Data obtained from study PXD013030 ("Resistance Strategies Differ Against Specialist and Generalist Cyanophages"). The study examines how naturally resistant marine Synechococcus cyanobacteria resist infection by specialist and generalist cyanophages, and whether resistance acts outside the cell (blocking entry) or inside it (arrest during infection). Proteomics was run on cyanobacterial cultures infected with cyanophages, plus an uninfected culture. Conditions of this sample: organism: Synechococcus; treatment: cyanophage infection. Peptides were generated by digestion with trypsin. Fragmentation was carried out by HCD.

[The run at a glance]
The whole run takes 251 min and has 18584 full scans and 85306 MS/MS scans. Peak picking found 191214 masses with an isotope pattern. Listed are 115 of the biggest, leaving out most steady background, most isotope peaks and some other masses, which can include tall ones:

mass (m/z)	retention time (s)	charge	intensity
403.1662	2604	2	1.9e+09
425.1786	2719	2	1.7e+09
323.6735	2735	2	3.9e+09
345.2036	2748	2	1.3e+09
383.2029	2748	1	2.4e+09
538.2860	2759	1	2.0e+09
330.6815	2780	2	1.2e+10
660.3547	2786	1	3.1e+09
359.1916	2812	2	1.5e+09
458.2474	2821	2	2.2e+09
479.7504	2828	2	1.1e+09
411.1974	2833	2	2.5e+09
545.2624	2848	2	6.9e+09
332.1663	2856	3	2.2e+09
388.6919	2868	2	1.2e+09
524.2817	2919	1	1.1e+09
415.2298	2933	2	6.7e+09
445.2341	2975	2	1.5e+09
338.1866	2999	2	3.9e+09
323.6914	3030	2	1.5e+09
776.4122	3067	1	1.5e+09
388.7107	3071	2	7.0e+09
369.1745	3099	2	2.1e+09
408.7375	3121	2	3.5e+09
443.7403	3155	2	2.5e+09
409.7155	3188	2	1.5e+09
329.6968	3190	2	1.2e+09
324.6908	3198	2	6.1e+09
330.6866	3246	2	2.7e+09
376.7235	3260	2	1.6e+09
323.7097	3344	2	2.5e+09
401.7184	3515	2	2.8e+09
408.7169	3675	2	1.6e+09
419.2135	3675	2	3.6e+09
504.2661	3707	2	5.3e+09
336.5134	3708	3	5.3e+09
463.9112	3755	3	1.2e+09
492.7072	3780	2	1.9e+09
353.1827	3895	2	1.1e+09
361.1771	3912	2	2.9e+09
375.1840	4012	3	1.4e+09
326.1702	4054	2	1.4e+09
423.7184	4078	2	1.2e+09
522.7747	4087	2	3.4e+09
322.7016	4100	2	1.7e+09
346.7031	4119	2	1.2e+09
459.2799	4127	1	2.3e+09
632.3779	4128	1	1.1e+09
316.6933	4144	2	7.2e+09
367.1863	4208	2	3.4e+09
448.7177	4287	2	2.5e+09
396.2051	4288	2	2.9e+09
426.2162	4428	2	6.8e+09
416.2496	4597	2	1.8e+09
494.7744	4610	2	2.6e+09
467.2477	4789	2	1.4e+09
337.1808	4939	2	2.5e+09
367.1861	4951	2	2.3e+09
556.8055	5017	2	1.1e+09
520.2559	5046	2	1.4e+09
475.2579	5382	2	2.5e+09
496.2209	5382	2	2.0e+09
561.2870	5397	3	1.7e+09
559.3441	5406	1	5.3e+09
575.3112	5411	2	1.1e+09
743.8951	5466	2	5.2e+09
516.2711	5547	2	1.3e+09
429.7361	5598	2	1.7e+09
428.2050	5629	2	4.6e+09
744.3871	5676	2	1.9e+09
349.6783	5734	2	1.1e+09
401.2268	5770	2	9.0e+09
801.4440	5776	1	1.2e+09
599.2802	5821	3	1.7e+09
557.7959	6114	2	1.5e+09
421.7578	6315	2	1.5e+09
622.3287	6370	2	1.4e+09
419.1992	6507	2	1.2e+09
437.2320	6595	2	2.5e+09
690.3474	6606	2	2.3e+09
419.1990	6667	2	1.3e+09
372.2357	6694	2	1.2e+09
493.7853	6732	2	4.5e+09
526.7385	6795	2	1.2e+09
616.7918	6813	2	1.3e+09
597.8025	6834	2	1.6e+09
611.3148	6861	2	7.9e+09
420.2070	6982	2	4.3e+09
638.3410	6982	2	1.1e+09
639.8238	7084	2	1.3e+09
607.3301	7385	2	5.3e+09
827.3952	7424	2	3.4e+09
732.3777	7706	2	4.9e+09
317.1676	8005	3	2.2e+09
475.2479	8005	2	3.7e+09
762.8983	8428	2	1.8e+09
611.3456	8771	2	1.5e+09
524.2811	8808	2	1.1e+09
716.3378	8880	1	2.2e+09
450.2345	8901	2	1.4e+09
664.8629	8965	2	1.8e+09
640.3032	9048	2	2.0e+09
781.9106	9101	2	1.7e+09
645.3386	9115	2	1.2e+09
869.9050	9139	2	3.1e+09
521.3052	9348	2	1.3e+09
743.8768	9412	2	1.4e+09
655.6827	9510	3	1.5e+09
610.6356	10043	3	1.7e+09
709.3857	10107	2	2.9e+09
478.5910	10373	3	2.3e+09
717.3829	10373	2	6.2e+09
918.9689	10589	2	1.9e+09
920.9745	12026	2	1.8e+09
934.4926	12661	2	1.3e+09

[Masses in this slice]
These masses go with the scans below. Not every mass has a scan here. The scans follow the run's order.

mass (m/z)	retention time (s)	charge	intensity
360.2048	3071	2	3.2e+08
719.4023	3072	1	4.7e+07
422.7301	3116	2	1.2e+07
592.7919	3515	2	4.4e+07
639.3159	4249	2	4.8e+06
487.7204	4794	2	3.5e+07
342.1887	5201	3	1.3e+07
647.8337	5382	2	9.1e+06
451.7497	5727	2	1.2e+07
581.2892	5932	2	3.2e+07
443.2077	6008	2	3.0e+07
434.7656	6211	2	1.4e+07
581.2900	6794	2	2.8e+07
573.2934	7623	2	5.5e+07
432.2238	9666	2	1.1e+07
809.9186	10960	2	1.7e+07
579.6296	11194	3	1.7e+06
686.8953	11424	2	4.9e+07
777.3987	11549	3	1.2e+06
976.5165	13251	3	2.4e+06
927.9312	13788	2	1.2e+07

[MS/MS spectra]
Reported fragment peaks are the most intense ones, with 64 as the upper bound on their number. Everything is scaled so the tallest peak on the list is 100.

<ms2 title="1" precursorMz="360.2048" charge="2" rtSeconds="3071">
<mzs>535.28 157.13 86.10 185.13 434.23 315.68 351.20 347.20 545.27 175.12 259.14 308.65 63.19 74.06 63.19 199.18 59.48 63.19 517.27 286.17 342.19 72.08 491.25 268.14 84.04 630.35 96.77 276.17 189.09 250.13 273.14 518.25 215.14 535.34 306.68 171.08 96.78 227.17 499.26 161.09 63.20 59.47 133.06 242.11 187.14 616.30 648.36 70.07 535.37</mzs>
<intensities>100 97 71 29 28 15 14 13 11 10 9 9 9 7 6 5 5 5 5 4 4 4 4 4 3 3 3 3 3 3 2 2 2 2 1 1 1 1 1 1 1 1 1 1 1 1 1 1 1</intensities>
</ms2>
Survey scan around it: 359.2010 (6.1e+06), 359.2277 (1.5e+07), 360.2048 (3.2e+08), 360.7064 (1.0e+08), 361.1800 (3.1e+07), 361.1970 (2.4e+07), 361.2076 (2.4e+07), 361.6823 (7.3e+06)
Candidates:
1. ALTSATR: confident, 99%
Assigned peaks:
- 175.12: y(1)
- 276.17: y(2)
- 347.20: y(3)
- 434.23: y(4)
- 535.28: y(5)
- 268.14: y(5)++
- 648.36: y(6)
- 185.13: b(2)
- 286.17: b(3)
- 259.14: y(2)-NH3
- 517.27: y(5)-H2O
- 518.25: y(5)-NH3
- 630.35: y(6)-H2O
- 315.68: y(6)-H2O++
- 157.13: a(2)
- 351.20: precursor-H2O++
- 161.09: TS-CO internal
- 171.08: TS-H2O internal
- 187.14: LT-CO internal
- 189.09: TS internal
- 215.14: LT internal
- 74.06: imm. T
- 86.10: imm. L/I

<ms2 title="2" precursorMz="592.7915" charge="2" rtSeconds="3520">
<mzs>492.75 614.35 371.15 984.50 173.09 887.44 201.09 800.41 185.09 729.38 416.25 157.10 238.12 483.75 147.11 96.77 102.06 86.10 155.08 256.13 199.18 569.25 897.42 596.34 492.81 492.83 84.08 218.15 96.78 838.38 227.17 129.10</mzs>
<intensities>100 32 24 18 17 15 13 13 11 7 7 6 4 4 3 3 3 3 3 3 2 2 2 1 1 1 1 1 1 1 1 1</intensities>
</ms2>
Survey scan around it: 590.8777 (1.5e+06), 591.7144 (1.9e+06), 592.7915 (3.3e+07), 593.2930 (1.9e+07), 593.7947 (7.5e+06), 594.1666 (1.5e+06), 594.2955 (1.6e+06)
Candidates:
1. AEPSADPTPTAK: confident, 99%
Assigned peaks:
- 147.11: y(1)
- 218.15: y(2)
- 416.25: y(4)
- 614.35: y(6)
- 729.38: y(7)
- 800.41: y(8)
- 887.44: y(9)
- 984.50: y(10)
- 492.75: y(10)++
- 201.09: b(2)
- 129.10: y(1)-H2O
- 596.34: y(6)-H2O
- 483.75: y(10)-H2O++
- 173.09: a(2)
- 157.10: PS-CO internal
- 185.09: PS internal
- 238.12: PSA-H2O internal
- 256.13: PSA internal
- 371.15: PSAD internal
- 569.25: PSADPT internal
- 84.08: imm. K-NH3
- 102.06: imm. E

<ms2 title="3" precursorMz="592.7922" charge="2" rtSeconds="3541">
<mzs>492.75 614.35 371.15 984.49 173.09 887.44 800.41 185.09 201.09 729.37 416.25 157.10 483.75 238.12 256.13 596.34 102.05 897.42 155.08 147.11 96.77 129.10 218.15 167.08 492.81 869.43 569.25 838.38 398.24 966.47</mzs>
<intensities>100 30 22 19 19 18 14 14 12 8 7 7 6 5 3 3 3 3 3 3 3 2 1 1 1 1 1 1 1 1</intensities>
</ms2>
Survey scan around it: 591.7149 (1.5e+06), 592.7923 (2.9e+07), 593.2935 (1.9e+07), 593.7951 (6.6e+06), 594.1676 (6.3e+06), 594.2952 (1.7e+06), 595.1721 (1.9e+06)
Same precursor as scan 2 and at about the same time. The peaks in common include scan 2's y(2), y(4), y(6), y(7), y(8), y(9), y(10) and y(10)++.
Candidates:
1. AEPSADPTPTAK: confident, 99%
Assigned peaks:
- 147.11: y(1)
- 218.15: y(2)
- 416.25: y(4)
- 614.35: y(6)
- 729.37: y(7)
- 800.41: y(8)
- 887.44: y(9)
- 984.49: y(10)
- 492.75: y(10)++
- 201.09: b(2)
- 129.10: y(1)-H2O
- 398.24: y(4)-H2O
- 596.34: y(6)-H2O
- 869.43: y(9)-H2O
- 483.75: y(10)-H2O++
- 173.09: a(2)
- 157.10: PS-CO internal
- 167.08: PS-H2O internal
- 185.09: PS internal
- 238.12: PSA-H2O internal
- 256.13: PSA internal
- 371.15: PSAD internal
- 569.25: PSADPT internal
- 102.05: imm. E

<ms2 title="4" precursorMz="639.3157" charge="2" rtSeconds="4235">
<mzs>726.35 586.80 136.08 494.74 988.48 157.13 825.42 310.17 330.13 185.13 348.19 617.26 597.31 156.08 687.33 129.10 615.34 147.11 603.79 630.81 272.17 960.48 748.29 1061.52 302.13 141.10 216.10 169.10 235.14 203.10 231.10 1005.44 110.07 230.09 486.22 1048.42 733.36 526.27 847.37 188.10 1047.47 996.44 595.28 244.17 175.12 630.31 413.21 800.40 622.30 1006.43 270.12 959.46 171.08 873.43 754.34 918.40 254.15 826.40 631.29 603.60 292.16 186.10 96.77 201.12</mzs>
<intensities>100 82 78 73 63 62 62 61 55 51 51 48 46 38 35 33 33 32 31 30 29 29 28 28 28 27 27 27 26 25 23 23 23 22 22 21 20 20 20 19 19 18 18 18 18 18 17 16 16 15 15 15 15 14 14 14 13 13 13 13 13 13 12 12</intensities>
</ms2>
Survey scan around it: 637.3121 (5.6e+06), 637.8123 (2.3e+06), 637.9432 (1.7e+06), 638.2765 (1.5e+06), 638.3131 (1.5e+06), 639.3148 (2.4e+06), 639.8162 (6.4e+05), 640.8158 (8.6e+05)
Candidates:
1. APLNQQEVQNH: leaning, 70%
Assigned peaks:
- 156.08: y(1)
- 270.12: y(2)
- 754.34: y(6)
- 996.44: y(8)
- 603.79: y(10)++
- 169.10: b(2)
- 595.28: y(10)-NH3++
- 141.10: a(2)
- 630.31: precursor-H2O++
- 630.81: precursor-NH3++
- 110.07: imm. H

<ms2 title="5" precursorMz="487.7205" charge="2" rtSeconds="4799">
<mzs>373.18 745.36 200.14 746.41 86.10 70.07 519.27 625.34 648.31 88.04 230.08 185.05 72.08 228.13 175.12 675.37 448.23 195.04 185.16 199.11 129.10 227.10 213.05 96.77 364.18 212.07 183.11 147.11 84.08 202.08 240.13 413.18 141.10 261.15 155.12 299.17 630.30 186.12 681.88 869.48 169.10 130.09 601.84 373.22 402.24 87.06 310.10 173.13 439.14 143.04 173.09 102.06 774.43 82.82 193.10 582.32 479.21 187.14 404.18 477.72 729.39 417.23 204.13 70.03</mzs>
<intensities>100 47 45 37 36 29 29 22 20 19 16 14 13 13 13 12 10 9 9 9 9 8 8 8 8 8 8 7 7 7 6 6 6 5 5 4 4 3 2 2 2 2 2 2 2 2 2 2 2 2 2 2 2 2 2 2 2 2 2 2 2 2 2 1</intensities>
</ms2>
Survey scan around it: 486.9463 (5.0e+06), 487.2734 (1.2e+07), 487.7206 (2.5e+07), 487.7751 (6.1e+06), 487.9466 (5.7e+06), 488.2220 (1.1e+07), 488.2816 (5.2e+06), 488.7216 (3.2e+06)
Candidates:
1. DNPEAC(cam)LR: confident, 99%
Assigned peaks:
- 175.12: y(1)
- 448.23: y(3)
- 519.27: y(4)
- 648.31: y(5)
- 745.36: y(6)
- 373.18: y(6)++
- 230.08: b(2)
- 630.30: y(5)-H2O
- 364.18: y(6)-H2O++
- 212.07: b(2)-H2O
- 213.05: b(2)-NH3
- 310.10: b(3)-NH3
- 439.14: b(4)-NH3
- 88.04: a(1)
- 202.08: a(2)
- 479.21: precursor-NH3++
- 199.11: PE-CO internal
- 227.10: PE internal
- 70.07: imm. P
- 86.10: imm. L/I
- 87.06: imm. N
- 102.06: imm. E

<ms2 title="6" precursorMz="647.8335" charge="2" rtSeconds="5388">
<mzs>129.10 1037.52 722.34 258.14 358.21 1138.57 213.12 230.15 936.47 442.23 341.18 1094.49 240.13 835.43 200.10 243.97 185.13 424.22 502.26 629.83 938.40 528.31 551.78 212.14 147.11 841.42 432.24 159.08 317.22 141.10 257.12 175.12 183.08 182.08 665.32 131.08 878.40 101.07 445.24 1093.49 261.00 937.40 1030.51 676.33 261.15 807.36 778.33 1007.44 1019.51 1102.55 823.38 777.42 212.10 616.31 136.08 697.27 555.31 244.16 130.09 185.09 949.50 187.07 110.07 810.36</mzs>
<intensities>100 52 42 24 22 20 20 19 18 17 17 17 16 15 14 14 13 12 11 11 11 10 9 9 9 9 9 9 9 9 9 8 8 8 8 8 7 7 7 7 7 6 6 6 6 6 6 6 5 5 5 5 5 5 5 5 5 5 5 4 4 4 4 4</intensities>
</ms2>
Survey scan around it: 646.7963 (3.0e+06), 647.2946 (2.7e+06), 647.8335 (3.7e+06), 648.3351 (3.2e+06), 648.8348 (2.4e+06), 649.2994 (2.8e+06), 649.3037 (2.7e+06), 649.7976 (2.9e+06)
Candidates:
1. (cam)-VTTTIGYGSPNK: fairly confident, 85%
Assigned peaks:
- 147.11: y(1)
- 261.15: y(2)
- 358.21: y(3)
- 445.24: y(4)
- 502.26: y(5)
- 665.32: y(6)
- 722.34: y(7)
- 835.43: y(8)
- 936.47: y(9)
- 1037.52: y(10)
- 1138.57: y(11)
- 258.14: b(2)
- 130.09: y(1)-NH3
- 1019.51: y(10)-H2O
- 240.13: b(2)-H2O
- 341.18: b(3)-H2O
- 442.23: b(4)-H2O
- 555.31: b(5)-H2O
- 129.10: a(1)
- 230.15: a(2)
- 185.09: SP internal
- 212.10: PN internal
- 136.08: imm. Y

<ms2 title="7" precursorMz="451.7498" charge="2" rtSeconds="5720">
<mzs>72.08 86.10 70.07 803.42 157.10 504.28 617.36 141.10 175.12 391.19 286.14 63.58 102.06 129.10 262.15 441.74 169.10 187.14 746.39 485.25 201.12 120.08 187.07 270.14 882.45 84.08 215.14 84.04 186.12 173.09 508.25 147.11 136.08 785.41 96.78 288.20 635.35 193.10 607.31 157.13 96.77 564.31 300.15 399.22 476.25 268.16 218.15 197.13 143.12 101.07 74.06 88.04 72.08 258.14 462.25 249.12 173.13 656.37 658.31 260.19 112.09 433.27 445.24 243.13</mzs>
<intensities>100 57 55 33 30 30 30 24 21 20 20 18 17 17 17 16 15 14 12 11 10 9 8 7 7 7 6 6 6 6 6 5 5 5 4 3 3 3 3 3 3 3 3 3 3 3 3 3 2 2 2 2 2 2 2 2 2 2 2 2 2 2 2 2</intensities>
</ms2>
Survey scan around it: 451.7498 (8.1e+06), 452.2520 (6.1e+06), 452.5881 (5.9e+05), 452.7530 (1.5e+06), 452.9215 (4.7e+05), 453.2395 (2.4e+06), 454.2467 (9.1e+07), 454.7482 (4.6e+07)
Candidates:
1. VE(cam)ILSER: tentative, 55%
2. (cam)-VEILSER: doubtful, 15%
3. (cam)-VELLSER: doubtful, 15%
Assigned peaks under the best match:
- 175.12: y(1)
- 391.19: y(3)
- 504.28: y(4)
- 617.36: y(5)
- 803.42: y(6)
- 286.14: b(2)
- 399.22: b(3)
- 785.41: y(6)-H2O
- 258.14: a(2)
- 173.13: LS-CO internal
- 201.12: LS internal
- 300.15: E(cam)I internal
- 72.08: imm. V
- 84.04: imm. E-H2O
- 86.10: imm. L/I
- 102.06: imm. E
- 112.09: imm. R-NH3

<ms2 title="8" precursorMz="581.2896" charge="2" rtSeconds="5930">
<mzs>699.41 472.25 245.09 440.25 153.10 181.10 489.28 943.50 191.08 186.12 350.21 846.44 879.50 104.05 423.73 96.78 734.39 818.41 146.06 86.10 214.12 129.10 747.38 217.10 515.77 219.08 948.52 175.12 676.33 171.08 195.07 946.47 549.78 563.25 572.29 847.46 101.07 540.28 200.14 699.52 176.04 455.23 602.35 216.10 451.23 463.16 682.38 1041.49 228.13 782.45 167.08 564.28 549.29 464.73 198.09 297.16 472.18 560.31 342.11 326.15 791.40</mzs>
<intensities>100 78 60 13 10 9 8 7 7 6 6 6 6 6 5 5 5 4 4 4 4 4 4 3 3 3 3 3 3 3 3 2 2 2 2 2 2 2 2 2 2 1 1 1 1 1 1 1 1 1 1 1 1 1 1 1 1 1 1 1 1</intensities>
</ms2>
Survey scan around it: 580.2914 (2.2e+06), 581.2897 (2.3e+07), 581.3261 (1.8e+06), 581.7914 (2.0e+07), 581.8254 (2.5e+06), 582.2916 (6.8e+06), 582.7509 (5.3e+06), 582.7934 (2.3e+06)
Candidates:
1. MSPM(ox)PISVQR: confident, 99%
Assigned peaks:
- 175.12: y(1)
- 489.28: y(4)
- 699.41: y(6)
- 350.21: y(6)++
- 846.44: y(7)
- 423.73: y(7)++
- 943.50: y(8)
- 472.25: y(8)++
- 515.77: y(9)++
- 219.08: b(2)
- 463.16: b(4)
- 782.45: y(7)-CH4SO
- 879.50: y(8)-CH4SO
- 440.25: y(8)-CH4SO++
- 191.08: a(2)
- 549.29: precursor-CH4SO++
- 572.29: precursor-H2O++
- 200.14: VQ-CO internal
- 217.10: PM(ox)-CO internal
- 228.13: VQ internal
- 245.09: PM(ox) internal
- 455.23: PM(ox)PI internal
- 86.10: imm. L/I
- 101.07: imm. Q
- 104.05: imm. M

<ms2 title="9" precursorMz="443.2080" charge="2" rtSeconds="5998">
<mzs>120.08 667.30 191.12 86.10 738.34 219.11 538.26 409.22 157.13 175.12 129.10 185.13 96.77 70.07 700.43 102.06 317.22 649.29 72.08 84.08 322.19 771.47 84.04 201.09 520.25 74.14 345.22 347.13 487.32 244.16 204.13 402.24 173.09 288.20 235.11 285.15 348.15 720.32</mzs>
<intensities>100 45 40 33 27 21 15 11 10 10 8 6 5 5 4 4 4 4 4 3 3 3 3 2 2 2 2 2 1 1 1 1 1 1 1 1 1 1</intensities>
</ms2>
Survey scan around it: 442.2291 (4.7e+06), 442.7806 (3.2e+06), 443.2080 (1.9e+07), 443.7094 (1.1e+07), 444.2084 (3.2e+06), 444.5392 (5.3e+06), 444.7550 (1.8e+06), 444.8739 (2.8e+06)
Candidates:
1. FAEESFR: confident, 99%
Assigned peaks:
- 175.12: y(1)
- 322.19: y(2)
- 409.22: y(3)
- 538.26: y(4)
- 667.30: y(5)
- 738.34: y(6)
- 219.11: b(2)
- 348.15: b(3)
- 520.25: y(4)-H2O
- 649.29: y(5)-H2O
- 720.32: y(6)-H2O
- 191.12: a(2)
- 173.09: AE-CO internal
- 201.09: AE internal
- 235.11: SF internal
- 84.04: imm. E-H2O
- 102.06: imm. E
- 120.08: imm. F

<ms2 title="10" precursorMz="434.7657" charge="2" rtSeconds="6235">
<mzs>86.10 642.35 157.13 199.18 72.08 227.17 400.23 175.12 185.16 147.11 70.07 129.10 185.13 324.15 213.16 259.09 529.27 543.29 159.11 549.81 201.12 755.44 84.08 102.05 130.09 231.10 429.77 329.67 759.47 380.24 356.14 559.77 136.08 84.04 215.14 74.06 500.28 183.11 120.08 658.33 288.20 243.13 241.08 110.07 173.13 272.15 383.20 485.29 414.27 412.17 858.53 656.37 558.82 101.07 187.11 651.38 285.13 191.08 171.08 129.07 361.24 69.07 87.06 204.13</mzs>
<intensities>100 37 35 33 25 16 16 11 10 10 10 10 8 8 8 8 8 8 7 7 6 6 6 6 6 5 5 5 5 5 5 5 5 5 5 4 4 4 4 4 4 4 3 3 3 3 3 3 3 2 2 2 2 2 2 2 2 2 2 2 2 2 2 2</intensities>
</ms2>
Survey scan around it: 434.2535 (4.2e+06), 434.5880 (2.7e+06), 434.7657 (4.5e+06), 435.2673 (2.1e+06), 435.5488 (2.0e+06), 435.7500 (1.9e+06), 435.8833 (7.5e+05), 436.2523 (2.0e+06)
Candidates:
1. ILLEPQR: confident, 98%
Assigned peaks:
- 175.12: y(1)
- 400.23: y(3)
- 529.27: y(4)
- 642.35: y(5)
- 755.44: y(6)
- 227.17: b(2)
- 383.20: y(3)-NH3
- 199.18: a(2)
- 215.14: LE-CO internal
- 243.13: LE internal
- 70.07: imm. P
- 84.04: imm. E-H2O
- 86.10: imm. L/I
- 101.07: imm. Q
- 102.05: imm. E

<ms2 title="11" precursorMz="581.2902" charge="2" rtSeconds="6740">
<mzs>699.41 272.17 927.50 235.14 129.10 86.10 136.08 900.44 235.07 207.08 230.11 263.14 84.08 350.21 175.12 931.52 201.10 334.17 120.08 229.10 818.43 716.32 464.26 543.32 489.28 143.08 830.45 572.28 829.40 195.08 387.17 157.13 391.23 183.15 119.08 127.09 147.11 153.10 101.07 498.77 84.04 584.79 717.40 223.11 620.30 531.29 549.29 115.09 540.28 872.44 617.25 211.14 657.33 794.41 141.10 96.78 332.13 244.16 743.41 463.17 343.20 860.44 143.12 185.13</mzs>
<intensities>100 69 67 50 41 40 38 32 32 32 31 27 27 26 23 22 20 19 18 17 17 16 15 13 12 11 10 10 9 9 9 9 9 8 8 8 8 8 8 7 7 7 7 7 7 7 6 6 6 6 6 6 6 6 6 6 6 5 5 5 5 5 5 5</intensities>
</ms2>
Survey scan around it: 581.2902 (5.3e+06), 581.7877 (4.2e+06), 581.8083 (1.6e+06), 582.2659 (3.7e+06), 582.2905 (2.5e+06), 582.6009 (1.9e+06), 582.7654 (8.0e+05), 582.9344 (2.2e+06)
Same precursor as scan 8, but 13 min later. A modification may sit on another residue here, which would move the fragments between the two sites. The peaks in common include that scan's b(4), y(1), y(4), y(6) and y(6)++.
Candidates:
1. M(ox)SPMPISVQR: confident, 99%
Assigned peaks:
- 175.12: y(1)
- 489.28: y(4)
- 699.41: y(6)
- 350.21: y(6)++
- 830.45: y(7)
- 927.50: y(8)
- 464.26: y(8)++
- 235.07: b(2)
- 332.13: b(3)
- 463.17: b(4)
- 498.77: y(9)-H2O++
- 207.08: a(2)
- 549.29: precursor-CH4SO++
- 572.28: precursor-H2O++
- 84.04: imm. Q-NH3
- 86.10: imm. L/I
- 101.07: imm. Q

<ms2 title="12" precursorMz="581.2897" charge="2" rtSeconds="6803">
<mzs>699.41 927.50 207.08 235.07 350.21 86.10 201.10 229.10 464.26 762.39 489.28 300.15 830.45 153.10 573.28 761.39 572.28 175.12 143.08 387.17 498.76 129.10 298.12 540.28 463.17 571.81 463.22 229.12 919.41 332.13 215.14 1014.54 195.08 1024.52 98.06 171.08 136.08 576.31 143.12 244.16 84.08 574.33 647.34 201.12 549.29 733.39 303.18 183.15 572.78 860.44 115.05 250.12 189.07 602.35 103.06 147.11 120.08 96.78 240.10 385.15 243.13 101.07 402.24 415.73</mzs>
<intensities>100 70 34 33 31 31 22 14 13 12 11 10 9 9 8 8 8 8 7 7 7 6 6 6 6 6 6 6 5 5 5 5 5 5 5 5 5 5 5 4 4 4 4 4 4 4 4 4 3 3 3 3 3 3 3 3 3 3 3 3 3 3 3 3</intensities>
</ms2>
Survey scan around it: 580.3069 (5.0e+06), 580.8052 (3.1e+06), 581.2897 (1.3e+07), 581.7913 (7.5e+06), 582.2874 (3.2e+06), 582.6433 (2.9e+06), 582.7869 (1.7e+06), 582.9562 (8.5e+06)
The same precursor as scan 8, but 15 min later. A modification may sit on another residue here, which would move the fragments between the two sites. Recurring here: scan 8's y(1), y(4), y(6) and y(6)++.
Candidates:
1. M(ox)SPMPISVQR: confident, 99%
Assigned peaks:
- 175.12: y(1)
- 303.18: y(2)
- 402.24: y(3)
- 489.28: y(4)
- 602.35: y(5)
- 699.41: y(6)
- 350.21: y(6)++
- 830.45: y(7)
- 415.73: y(7)++
- 927.50: y(8)
- 464.26: y(8)++
- 1014.54: y(9)
- 235.07: b(2)
- 332.13: b(3)
- 498.76: y(9)-H2O++
- 171.08: b(2)-CH4SO
- 207.08: a(2)
- 549.29: precursor-CH4SO++
- 572.28: precursor-H2O++
- 572.78: precursor-NH3++
- 201.10: PM-CO internal
- 201.12: IS internal
- 229.10: PM internal
- 86.10: imm. L/I
- 101.07: imm. Q

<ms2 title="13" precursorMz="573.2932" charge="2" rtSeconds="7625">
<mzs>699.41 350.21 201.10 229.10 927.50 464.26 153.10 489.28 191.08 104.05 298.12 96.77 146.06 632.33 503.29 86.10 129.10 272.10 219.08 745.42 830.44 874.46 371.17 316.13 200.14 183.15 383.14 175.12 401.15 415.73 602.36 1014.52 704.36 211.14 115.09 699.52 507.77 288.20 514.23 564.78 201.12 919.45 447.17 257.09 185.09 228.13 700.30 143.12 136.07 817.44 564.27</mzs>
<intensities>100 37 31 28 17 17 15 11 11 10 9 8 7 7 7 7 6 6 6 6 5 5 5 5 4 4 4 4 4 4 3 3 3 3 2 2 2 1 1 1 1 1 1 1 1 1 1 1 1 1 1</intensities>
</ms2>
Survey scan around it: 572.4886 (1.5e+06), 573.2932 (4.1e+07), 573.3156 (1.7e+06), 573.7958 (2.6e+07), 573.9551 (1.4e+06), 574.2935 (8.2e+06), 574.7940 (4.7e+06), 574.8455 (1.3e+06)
Relative to scan 8, this peptide measures about 15.99 Da lighter. Recurring here: scan 8's b(2), y(1), y(4), y(6) and y(6)++. Moved by the same mass, divided by the ion's charge: that scan's b(4) to 447.17, y(7) to 830.44, y(7)++ to 415.73, y(8) to 927.50, y(8)++ to 464.26.
Candidates:
1. MSPMPISVQR: confident, 99%
Assigned peaks:
- 175.12: y(1)
- 489.28: y(4)
- 602.36: y(5)
- 699.41: y(6)
- 350.21: y(6)++
- 830.44: y(7)
- 415.73: y(7)++
- 927.50: y(8)
- 464.26: y(8)++
- 1014.52: y(9)
- 507.77: y(9)++
- 219.08: b(2)
- 316.13: b(3)
- 447.17: b(4)
- 298.12: b(3)-H2O
- 191.08: a(2)
- 564.78: precursor-NH3++
- 183.15: PI-CO internal
- 185.09: SP internal
- 200.14: VQ-CO internal
- 201.10: PM-CO internal
- 201.12: IS internal
- 211.14: PI internal
- 228.13: VQ internal
- 229.10: PM internal
- 86.10: imm. L/I
- 104.05: imm. M

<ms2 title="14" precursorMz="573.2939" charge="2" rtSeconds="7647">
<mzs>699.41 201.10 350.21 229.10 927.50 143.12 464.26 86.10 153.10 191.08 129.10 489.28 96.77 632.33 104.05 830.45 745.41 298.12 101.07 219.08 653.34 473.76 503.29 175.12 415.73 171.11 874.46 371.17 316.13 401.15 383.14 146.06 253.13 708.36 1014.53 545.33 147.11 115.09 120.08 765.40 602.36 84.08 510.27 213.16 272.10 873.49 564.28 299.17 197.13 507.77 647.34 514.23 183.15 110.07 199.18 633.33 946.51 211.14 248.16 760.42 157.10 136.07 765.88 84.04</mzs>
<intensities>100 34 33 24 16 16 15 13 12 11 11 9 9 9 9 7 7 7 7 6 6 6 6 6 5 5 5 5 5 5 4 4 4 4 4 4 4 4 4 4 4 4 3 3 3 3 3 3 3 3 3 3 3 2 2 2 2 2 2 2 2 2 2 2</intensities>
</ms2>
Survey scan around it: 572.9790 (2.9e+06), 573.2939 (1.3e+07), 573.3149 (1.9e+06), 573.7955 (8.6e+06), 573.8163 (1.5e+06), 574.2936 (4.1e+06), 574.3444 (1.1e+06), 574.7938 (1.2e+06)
Same precursor as scan 13 and at about the same time. Shared peaks include that scan's y(6), y(6)++, y(7), y(7)++, y(8), y(8)++, y(9) and y(9)++.
Candidates:
1. MSPMPISVQR: confident, 99%
Assigned peaks:
- 175.12: y(1)
- 489.28: y(4)
- 602.36: y(5)
- 699.41: y(6)
- 350.21: y(6)++
- 830.45: y(7)
- 415.73: y(7)++
- 927.50: y(8)
- 464.26: y(8)++
- 1014.53: y(9)
- 507.77: y(9)++
- 219.08: b(2)
- 316.13: b(3)
- 298.12: b(3)-H2O
- 191.08: a(2)
- 183.15: PI-CO internal
- 201.10: PM-CO internal
- 211.14: PI internal
- 229.10: PM internal
- 84.04: imm. Q-NH3
- 86.10: imm. L/I
- 101.07: imm. Q
- 104.05: imm. M

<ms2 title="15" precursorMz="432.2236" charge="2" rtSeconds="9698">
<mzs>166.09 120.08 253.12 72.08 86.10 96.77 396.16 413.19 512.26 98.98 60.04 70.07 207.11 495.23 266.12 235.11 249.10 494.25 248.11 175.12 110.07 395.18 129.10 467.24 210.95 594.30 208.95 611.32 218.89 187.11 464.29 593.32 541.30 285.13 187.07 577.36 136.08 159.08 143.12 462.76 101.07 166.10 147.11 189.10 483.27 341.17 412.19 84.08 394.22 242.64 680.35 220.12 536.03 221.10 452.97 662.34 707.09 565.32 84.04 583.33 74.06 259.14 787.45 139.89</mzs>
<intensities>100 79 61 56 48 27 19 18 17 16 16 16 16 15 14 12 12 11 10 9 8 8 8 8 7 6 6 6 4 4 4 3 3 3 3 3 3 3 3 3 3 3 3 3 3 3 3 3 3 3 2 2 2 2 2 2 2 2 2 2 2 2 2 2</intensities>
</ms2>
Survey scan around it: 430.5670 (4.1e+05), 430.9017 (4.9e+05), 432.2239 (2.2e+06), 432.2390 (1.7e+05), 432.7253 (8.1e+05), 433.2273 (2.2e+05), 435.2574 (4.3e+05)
Candidates:
1. QHFVVSF: confident, 98%
Assigned peaks:
- 166.09: y(1)
- 253.12: y(2)
- 266.12: b(2)
- 413.19: b(3)
- 512.26: b(4)
- 611.32: b(5)
- 235.11: y(2)-H2O
- 248.11: b(2)-H2O
- 249.10: b(2)-NH3
- 395.18: b(3)-H2O
- 396.16: b(3)-NH3
- 494.25: b(4)-H2O
- 495.23: b(4)-NH3
- 593.32: b(5)-H2O
- 594.30: b(5)-NH3
- 680.35: b(6)-H2O
- 341.17: b(6)-NH3++
- 101.07: a(1)
- 583.33: a(5)
- 187.11: VS internal
- 285.13: HF internal
- 60.04: imm. S
- 72.08: imm. V
- 84.04: imm. Q-NH3
- 110.07: imm. H
- 120.08: imm. F

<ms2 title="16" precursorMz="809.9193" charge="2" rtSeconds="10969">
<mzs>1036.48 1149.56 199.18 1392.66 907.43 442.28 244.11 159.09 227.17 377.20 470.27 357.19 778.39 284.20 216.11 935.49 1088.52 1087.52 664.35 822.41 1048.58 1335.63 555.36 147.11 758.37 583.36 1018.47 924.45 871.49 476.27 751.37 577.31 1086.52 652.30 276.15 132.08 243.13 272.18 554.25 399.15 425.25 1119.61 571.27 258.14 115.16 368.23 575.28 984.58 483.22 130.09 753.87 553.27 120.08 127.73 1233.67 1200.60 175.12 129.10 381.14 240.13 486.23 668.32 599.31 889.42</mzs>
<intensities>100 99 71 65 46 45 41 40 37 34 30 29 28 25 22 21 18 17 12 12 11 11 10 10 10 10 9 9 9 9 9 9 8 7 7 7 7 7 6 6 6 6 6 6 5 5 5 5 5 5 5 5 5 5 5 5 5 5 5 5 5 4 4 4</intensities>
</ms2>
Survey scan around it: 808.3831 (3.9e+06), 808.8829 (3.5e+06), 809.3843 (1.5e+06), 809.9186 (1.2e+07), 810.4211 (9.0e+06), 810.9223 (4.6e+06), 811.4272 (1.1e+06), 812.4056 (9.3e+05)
Candidates:
1. LLGWLEENSTVTEK: confident, 99%
Assigned peaks:
- 147.11: y(1)
- 276.15: y(2)
- 377.20: y(3)
- 476.27: y(4)
- 577.31: y(5)
- 664.35: y(6)
- 778.39: y(7)
- 907.43: y(8)
- 1036.48: y(9)
- 1149.56: y(10)
- 575.28: y(10)++
- 1335.63: y(11)
- 668.32: y(11)++
- 1392.66: y(12)
- 227.17: b(2)
- 284.20: b(3)
- 470.27: b(4)
- 583.36: b(5)
- 129.10: y(1)-H2O
- 130.09: y(1)-NH3
- 258.14: y(2)-H2O
- 889.42: y(8)-H2O
- 1018.47: y(9)-H2O
- 199.18: a(2)
- 442.28: a(4)
- 555.36: a(5)
- 216.11: GW-CO internal
- 243.13: LE internal
- 244.11: GW internal
- 357.19: LGW internal
- 486.23: GWLE internal
- 159.09: imm. W

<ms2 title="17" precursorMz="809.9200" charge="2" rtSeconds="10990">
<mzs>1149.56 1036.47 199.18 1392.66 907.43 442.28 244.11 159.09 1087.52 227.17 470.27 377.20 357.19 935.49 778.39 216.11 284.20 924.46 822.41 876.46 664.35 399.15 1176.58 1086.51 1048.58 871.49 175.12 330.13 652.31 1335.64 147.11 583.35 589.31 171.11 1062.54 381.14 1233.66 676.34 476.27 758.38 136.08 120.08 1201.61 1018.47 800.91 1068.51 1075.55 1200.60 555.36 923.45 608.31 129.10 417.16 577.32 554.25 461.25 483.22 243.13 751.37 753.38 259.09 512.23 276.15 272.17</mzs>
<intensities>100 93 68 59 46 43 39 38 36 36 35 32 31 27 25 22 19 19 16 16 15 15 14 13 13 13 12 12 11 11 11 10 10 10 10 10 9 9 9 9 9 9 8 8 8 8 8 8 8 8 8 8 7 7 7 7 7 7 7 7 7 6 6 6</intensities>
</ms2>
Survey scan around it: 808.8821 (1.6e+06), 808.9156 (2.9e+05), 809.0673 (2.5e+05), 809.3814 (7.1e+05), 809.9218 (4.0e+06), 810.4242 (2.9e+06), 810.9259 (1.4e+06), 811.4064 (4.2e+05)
Same precursor as scan 16 and at about the same time. The peaks in common include scan 16's y(5), y(6), y(7), y(8), y(9), y(10), y(11) and y(12).
Candidates:
1. LLGWLEENSTVTEK: confident, 99%
Assigned peaks:
- 147.11: y(1)
- 276.15: y(2)
- 377.20: y(3)
- 476.27: y(4)
- 577.32: y(5)
- 664.35: y(6)
- 778.39: y(7)
- 907.43: y(8)
- 1036.47: y(9)
- 1149.56: y(10)
- 1335.64: y(11)
- 1392.66: y(12)
- 753.38: y(13)++
- 227.17: b(2)
- 284.20: b(3)
- 470.27: b(4)
- 583.35: b(5)
- 129.10: y(1)-H2O
- 1018.47: y(9)-H2O
- 199.18: a(2)
- 442.28: a(4)
- 555.36: a(5)
- 800.91: precursor-H2O++
- 171.11: LG internal
- 216.11: GW-CO internal
- 243.13: LE internal
- 244.11: GW internal
- 259.09: EE internal
- 357.19: LGW internal
- 159.09: imm. W

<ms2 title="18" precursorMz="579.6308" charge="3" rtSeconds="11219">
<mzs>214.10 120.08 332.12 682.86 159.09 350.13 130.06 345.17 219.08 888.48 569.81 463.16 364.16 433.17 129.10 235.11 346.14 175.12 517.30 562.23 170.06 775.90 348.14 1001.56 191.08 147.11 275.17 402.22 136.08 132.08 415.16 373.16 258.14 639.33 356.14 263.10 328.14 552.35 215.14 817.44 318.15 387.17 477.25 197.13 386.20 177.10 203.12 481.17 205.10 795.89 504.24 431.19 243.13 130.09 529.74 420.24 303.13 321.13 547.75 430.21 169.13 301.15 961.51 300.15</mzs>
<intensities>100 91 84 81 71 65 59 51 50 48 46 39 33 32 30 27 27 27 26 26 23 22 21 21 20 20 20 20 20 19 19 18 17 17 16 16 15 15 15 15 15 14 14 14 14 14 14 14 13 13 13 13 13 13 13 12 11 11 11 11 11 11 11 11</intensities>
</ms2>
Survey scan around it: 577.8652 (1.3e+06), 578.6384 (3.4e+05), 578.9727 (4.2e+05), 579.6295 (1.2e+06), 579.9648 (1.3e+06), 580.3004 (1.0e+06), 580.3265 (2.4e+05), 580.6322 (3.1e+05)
Candidates:
1. WWPEHIANSVLEQK: confident, 99%
Assigned peaks:
- 147.11: y(1)
- 275.17: y(2)
- 517.30: y(4)
- 817.44: y(7)
- 888.48: y(8)
- 1001.56: y(9)
- 569.81: y(10)++
- 682.86: y(12)++
- 775.90: y(13)++
- 373.16: b(2)
- 795.89: b(13)++
- 129.10: y(1)-H2O
- 130.09: y(1)-NH3
- 258.14: y(2)-NH3
- 386.20: y(3)-H2O
- 345.17: a(2)
- 364.16: PEH internal
- 477.25: PEHI internal
- 159.09: imm. W

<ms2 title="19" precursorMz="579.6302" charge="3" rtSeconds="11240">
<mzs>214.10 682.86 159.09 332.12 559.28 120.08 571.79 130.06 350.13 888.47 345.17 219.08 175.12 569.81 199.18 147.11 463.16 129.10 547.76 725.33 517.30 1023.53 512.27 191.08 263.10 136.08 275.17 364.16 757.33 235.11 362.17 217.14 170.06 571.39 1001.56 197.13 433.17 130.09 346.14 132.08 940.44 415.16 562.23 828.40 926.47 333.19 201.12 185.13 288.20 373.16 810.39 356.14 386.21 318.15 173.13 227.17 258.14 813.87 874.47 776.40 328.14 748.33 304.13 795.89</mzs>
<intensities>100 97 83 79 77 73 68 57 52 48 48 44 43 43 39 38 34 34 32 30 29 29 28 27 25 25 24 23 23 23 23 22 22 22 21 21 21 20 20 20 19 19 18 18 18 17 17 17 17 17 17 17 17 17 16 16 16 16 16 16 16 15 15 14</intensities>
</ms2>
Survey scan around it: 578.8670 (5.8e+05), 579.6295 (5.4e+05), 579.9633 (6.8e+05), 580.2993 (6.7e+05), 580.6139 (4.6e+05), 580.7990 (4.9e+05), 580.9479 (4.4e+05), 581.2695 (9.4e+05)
Same precursor as scan 18 and at about the same time. Recurring here: scan 18's b(13)++, y(1), y(2), y(4), y(8), y(9), y(10)++ and y(12)++.
Candidates:
1. WWPEHIANSVLEQK: confident, 99%
Assigned peaks:
- 147.11: y(1)
- 275.17: y(2)
- 517.30: y(4)
- 888.47: y(8)
- 1001.56: y(9)
- 569.81: y(10)++
- 682.86: y(12)++
- 373.16: b(2)
- 795.89: b(13)++
- 129.10: y(1)-H2O
- 130.09: y(1)-NH3
- 258.14: y(2)-NH3
- 386.21: y(3)-H2O
- 345.17: a(2)
- 364.16: PEH internal
- 159.09: imm. W

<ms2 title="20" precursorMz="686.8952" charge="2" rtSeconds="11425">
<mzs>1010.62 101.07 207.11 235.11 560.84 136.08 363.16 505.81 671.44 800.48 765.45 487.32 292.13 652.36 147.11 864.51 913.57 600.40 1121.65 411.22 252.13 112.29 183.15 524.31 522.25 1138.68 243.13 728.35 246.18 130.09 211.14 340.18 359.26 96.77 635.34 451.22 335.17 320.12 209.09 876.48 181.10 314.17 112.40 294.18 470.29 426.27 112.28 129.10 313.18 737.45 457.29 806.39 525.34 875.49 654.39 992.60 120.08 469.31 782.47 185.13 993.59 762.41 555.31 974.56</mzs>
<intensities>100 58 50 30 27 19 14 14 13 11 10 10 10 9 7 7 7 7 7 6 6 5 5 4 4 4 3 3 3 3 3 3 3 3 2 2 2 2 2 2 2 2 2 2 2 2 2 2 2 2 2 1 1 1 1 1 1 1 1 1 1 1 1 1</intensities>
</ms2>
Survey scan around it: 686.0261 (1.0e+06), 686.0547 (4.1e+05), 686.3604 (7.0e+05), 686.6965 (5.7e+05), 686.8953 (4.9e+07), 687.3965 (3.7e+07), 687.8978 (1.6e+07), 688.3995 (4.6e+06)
Candidates:
1. AYQPLEAIQLVK: confident, 99%
Assigned peaks:
- 147.11: y(1)
- 246.18: y(2)
- 359.26: y(3)
- 487.32: y(4)
- 600.40: y(5)
- 671.44: y(6)
- 800.48: y(7)
- 913.57: y(8)
- 457.29: y(8)++
- 1010.62: y(9)
- 505.81: y(9)++
- 1138.68: y(10)
- 235.11: b(2)
- 363.16: b(3)
- 129.10: y(1)-H2O
- 130.09: y(1)-NH3
- 469.31: y(4)-H2O
- 470.29: y(4)-NH3
- 782.47: y(7)-H2O
- 992.60: y(9)-H2O
- 993.59: y(9)-NH3
- 1121.65: y(10)-NH3
- 560.84: y(10)-H2O++
- 207.11: a(2)
- 335.17: a(3)
- 183.15: PL-CO internal
- 185.13: AI internal
- 211.14: PL internal
- 243.13: LE internal
- 292.13: YQ internal
- 313.18: AIQ internal
- 314.17: LEA internal
- 340.18: PLE internal
- 411.22: PLEA internal
- 426.27: AIQL internal
- 524.31: PLEAI internal
- 652.36: PLEAIQ internal
- 101.07: imm. Q
- 136.08: imm. Y

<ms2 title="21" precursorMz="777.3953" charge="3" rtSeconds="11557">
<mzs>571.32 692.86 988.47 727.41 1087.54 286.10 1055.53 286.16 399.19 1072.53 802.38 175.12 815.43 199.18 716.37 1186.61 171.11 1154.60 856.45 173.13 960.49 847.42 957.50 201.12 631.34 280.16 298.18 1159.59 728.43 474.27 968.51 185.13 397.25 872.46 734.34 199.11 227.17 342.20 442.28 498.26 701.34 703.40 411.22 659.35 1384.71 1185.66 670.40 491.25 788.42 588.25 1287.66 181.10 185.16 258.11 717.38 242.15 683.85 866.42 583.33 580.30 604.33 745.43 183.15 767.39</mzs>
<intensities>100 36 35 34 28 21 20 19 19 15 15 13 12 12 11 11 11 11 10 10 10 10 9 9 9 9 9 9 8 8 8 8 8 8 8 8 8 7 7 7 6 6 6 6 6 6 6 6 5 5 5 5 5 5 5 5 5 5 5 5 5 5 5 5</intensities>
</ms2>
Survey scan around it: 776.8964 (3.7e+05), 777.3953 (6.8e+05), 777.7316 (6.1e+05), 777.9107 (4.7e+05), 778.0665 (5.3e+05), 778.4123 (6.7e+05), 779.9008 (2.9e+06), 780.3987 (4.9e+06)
Candidates:
1. ILDYVDQLQAVDTEGVPPTTR: confident, 99%
Assigned peaks:
- 175.12: y(1)
- 474.27: y(4)
- 571.32: y(5)
- 286.16: y(5)++
- 727.41: y(7)
- 856.45: y(8)
- 957.50: y(9)
- 1072.53: y(10)
- 227.17: b(2)
- 342.20: b(3)
- 604.33: b(5)
- 847.42: b(7)
- 960.49: b(8)
- 1159.59: b(10)
- 199.18: a(2)
- 491.25: LDYV internal

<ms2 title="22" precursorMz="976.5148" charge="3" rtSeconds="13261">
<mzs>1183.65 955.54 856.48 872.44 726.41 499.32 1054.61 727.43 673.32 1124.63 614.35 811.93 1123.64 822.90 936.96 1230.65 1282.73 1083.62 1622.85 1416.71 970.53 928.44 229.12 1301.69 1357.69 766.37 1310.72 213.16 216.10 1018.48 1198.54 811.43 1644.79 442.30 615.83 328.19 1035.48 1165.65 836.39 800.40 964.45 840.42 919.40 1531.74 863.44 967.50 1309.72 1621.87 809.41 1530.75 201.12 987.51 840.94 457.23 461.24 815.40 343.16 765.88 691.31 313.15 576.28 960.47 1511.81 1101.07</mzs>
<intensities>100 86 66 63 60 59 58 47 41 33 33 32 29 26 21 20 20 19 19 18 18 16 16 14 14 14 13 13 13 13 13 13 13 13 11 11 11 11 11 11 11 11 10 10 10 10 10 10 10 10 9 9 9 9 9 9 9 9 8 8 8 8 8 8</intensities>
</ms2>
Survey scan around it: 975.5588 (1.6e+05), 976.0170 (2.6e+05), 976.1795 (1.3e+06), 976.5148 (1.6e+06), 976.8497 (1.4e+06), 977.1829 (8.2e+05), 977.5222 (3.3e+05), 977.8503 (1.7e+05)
Candidates:
1. VLDELRPFLMADGGN(deam)VEVVELDGPIVK via the M+2 peak: tentative, 40%
Assigned peaks:
- 213.16: b(2)
- 328.19: b(3)
- 457.23: b(4)
- 726.41: b(6)
- 970.53: b(8)
- 1083.62: b(9)
- 815.40: b(15)++
- 1622.85: y(16)-H2O
- 811.93: y(16)-H2O++

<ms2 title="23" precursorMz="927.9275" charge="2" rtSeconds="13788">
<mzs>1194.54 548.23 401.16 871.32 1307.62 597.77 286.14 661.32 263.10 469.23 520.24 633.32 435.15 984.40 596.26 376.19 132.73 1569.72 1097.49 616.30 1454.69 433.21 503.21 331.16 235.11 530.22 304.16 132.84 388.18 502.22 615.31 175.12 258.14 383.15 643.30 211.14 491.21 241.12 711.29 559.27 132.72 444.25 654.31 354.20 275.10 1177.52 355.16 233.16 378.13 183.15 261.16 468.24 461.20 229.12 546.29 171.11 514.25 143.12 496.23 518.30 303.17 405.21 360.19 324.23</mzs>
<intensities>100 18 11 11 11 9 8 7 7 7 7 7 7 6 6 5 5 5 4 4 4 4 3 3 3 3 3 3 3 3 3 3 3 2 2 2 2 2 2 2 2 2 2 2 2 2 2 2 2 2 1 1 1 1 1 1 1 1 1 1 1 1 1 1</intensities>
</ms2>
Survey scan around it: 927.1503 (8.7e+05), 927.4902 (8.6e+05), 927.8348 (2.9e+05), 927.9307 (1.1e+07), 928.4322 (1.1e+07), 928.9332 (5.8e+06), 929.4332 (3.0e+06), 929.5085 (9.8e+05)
Candidates:
1. DGIDFLPLIC(cam)DYEER: confident, 99%
Assigned peaks:
- 175.12: y(1)
- 304.16: y(2)
- 433.21: y(3)
- 596.26: y(4)
- 711.29: y(5)
- 871.32: y(6)
- 984.40: y(7)
- 1097.49: y(8)
- 1194.54: y(9)
- 597.77: y(9)++
- 1307.62: y(10)
- 654.31: y(10)++
- 1454.69: y(11)
- 1569.72: y(12)
- 286.14: b(3)
- 401.16: b(4)
- 548.23: b(5)
- 661.32: b(6)
- 1177.52: y(9)-NH3
- 383.15: b(4)-H2O
- 530.22: b(5)-H2O
- 643.30: b(6)-H2O
- 258.14: a(3)
- 520.24: a(5)
- 633.32: a(6)
- 143.12: GI-CO internal
- 171.11: GI internal
- 183.15: LP-CO internal
- 211.14: LP internal
- 229.12: ID internal
- 233.16: FL-CO internal
- 235.11: DF-CO internal
- 261.16: FL internal
- 263.10: DF internal
- 324.23: LPL internal
- 376.19: IDF internal

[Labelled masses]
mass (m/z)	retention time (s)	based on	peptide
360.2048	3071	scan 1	ALTSATR
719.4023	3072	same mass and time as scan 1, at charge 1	ALTSATR
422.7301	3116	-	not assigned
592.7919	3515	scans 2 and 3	AEPSADPTPTAK
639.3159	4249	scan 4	APLNQQEVQNH (uncertain)
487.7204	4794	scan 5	DNPEAC(cam)LR
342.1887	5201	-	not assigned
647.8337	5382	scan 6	(cam)-VTTTIGYGSPNK
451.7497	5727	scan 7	VE(cam)ILSER (site uncertain)
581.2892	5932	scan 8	MSPM(ox)PISVQR
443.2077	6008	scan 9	FAEESFR
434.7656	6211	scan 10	ILLEPQR
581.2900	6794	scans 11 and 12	M(ox)SPMPISVQR
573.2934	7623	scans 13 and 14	MSPMPISVQR
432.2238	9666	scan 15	QHFVVSF
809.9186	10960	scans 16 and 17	LLGWLEENSTVTEK
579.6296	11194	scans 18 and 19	WWPEHIANSVLEQK
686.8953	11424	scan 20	AYQPLEAIQLVK
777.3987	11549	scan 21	ILDYVDQLQAVDTEGVPPTTR
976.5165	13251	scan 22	VLDELRPFLMADGGN(deam)VEVVELDGPIVK via the M+2 peak (only a guess)
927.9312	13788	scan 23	DGIDFLPLIC(cam)DYEER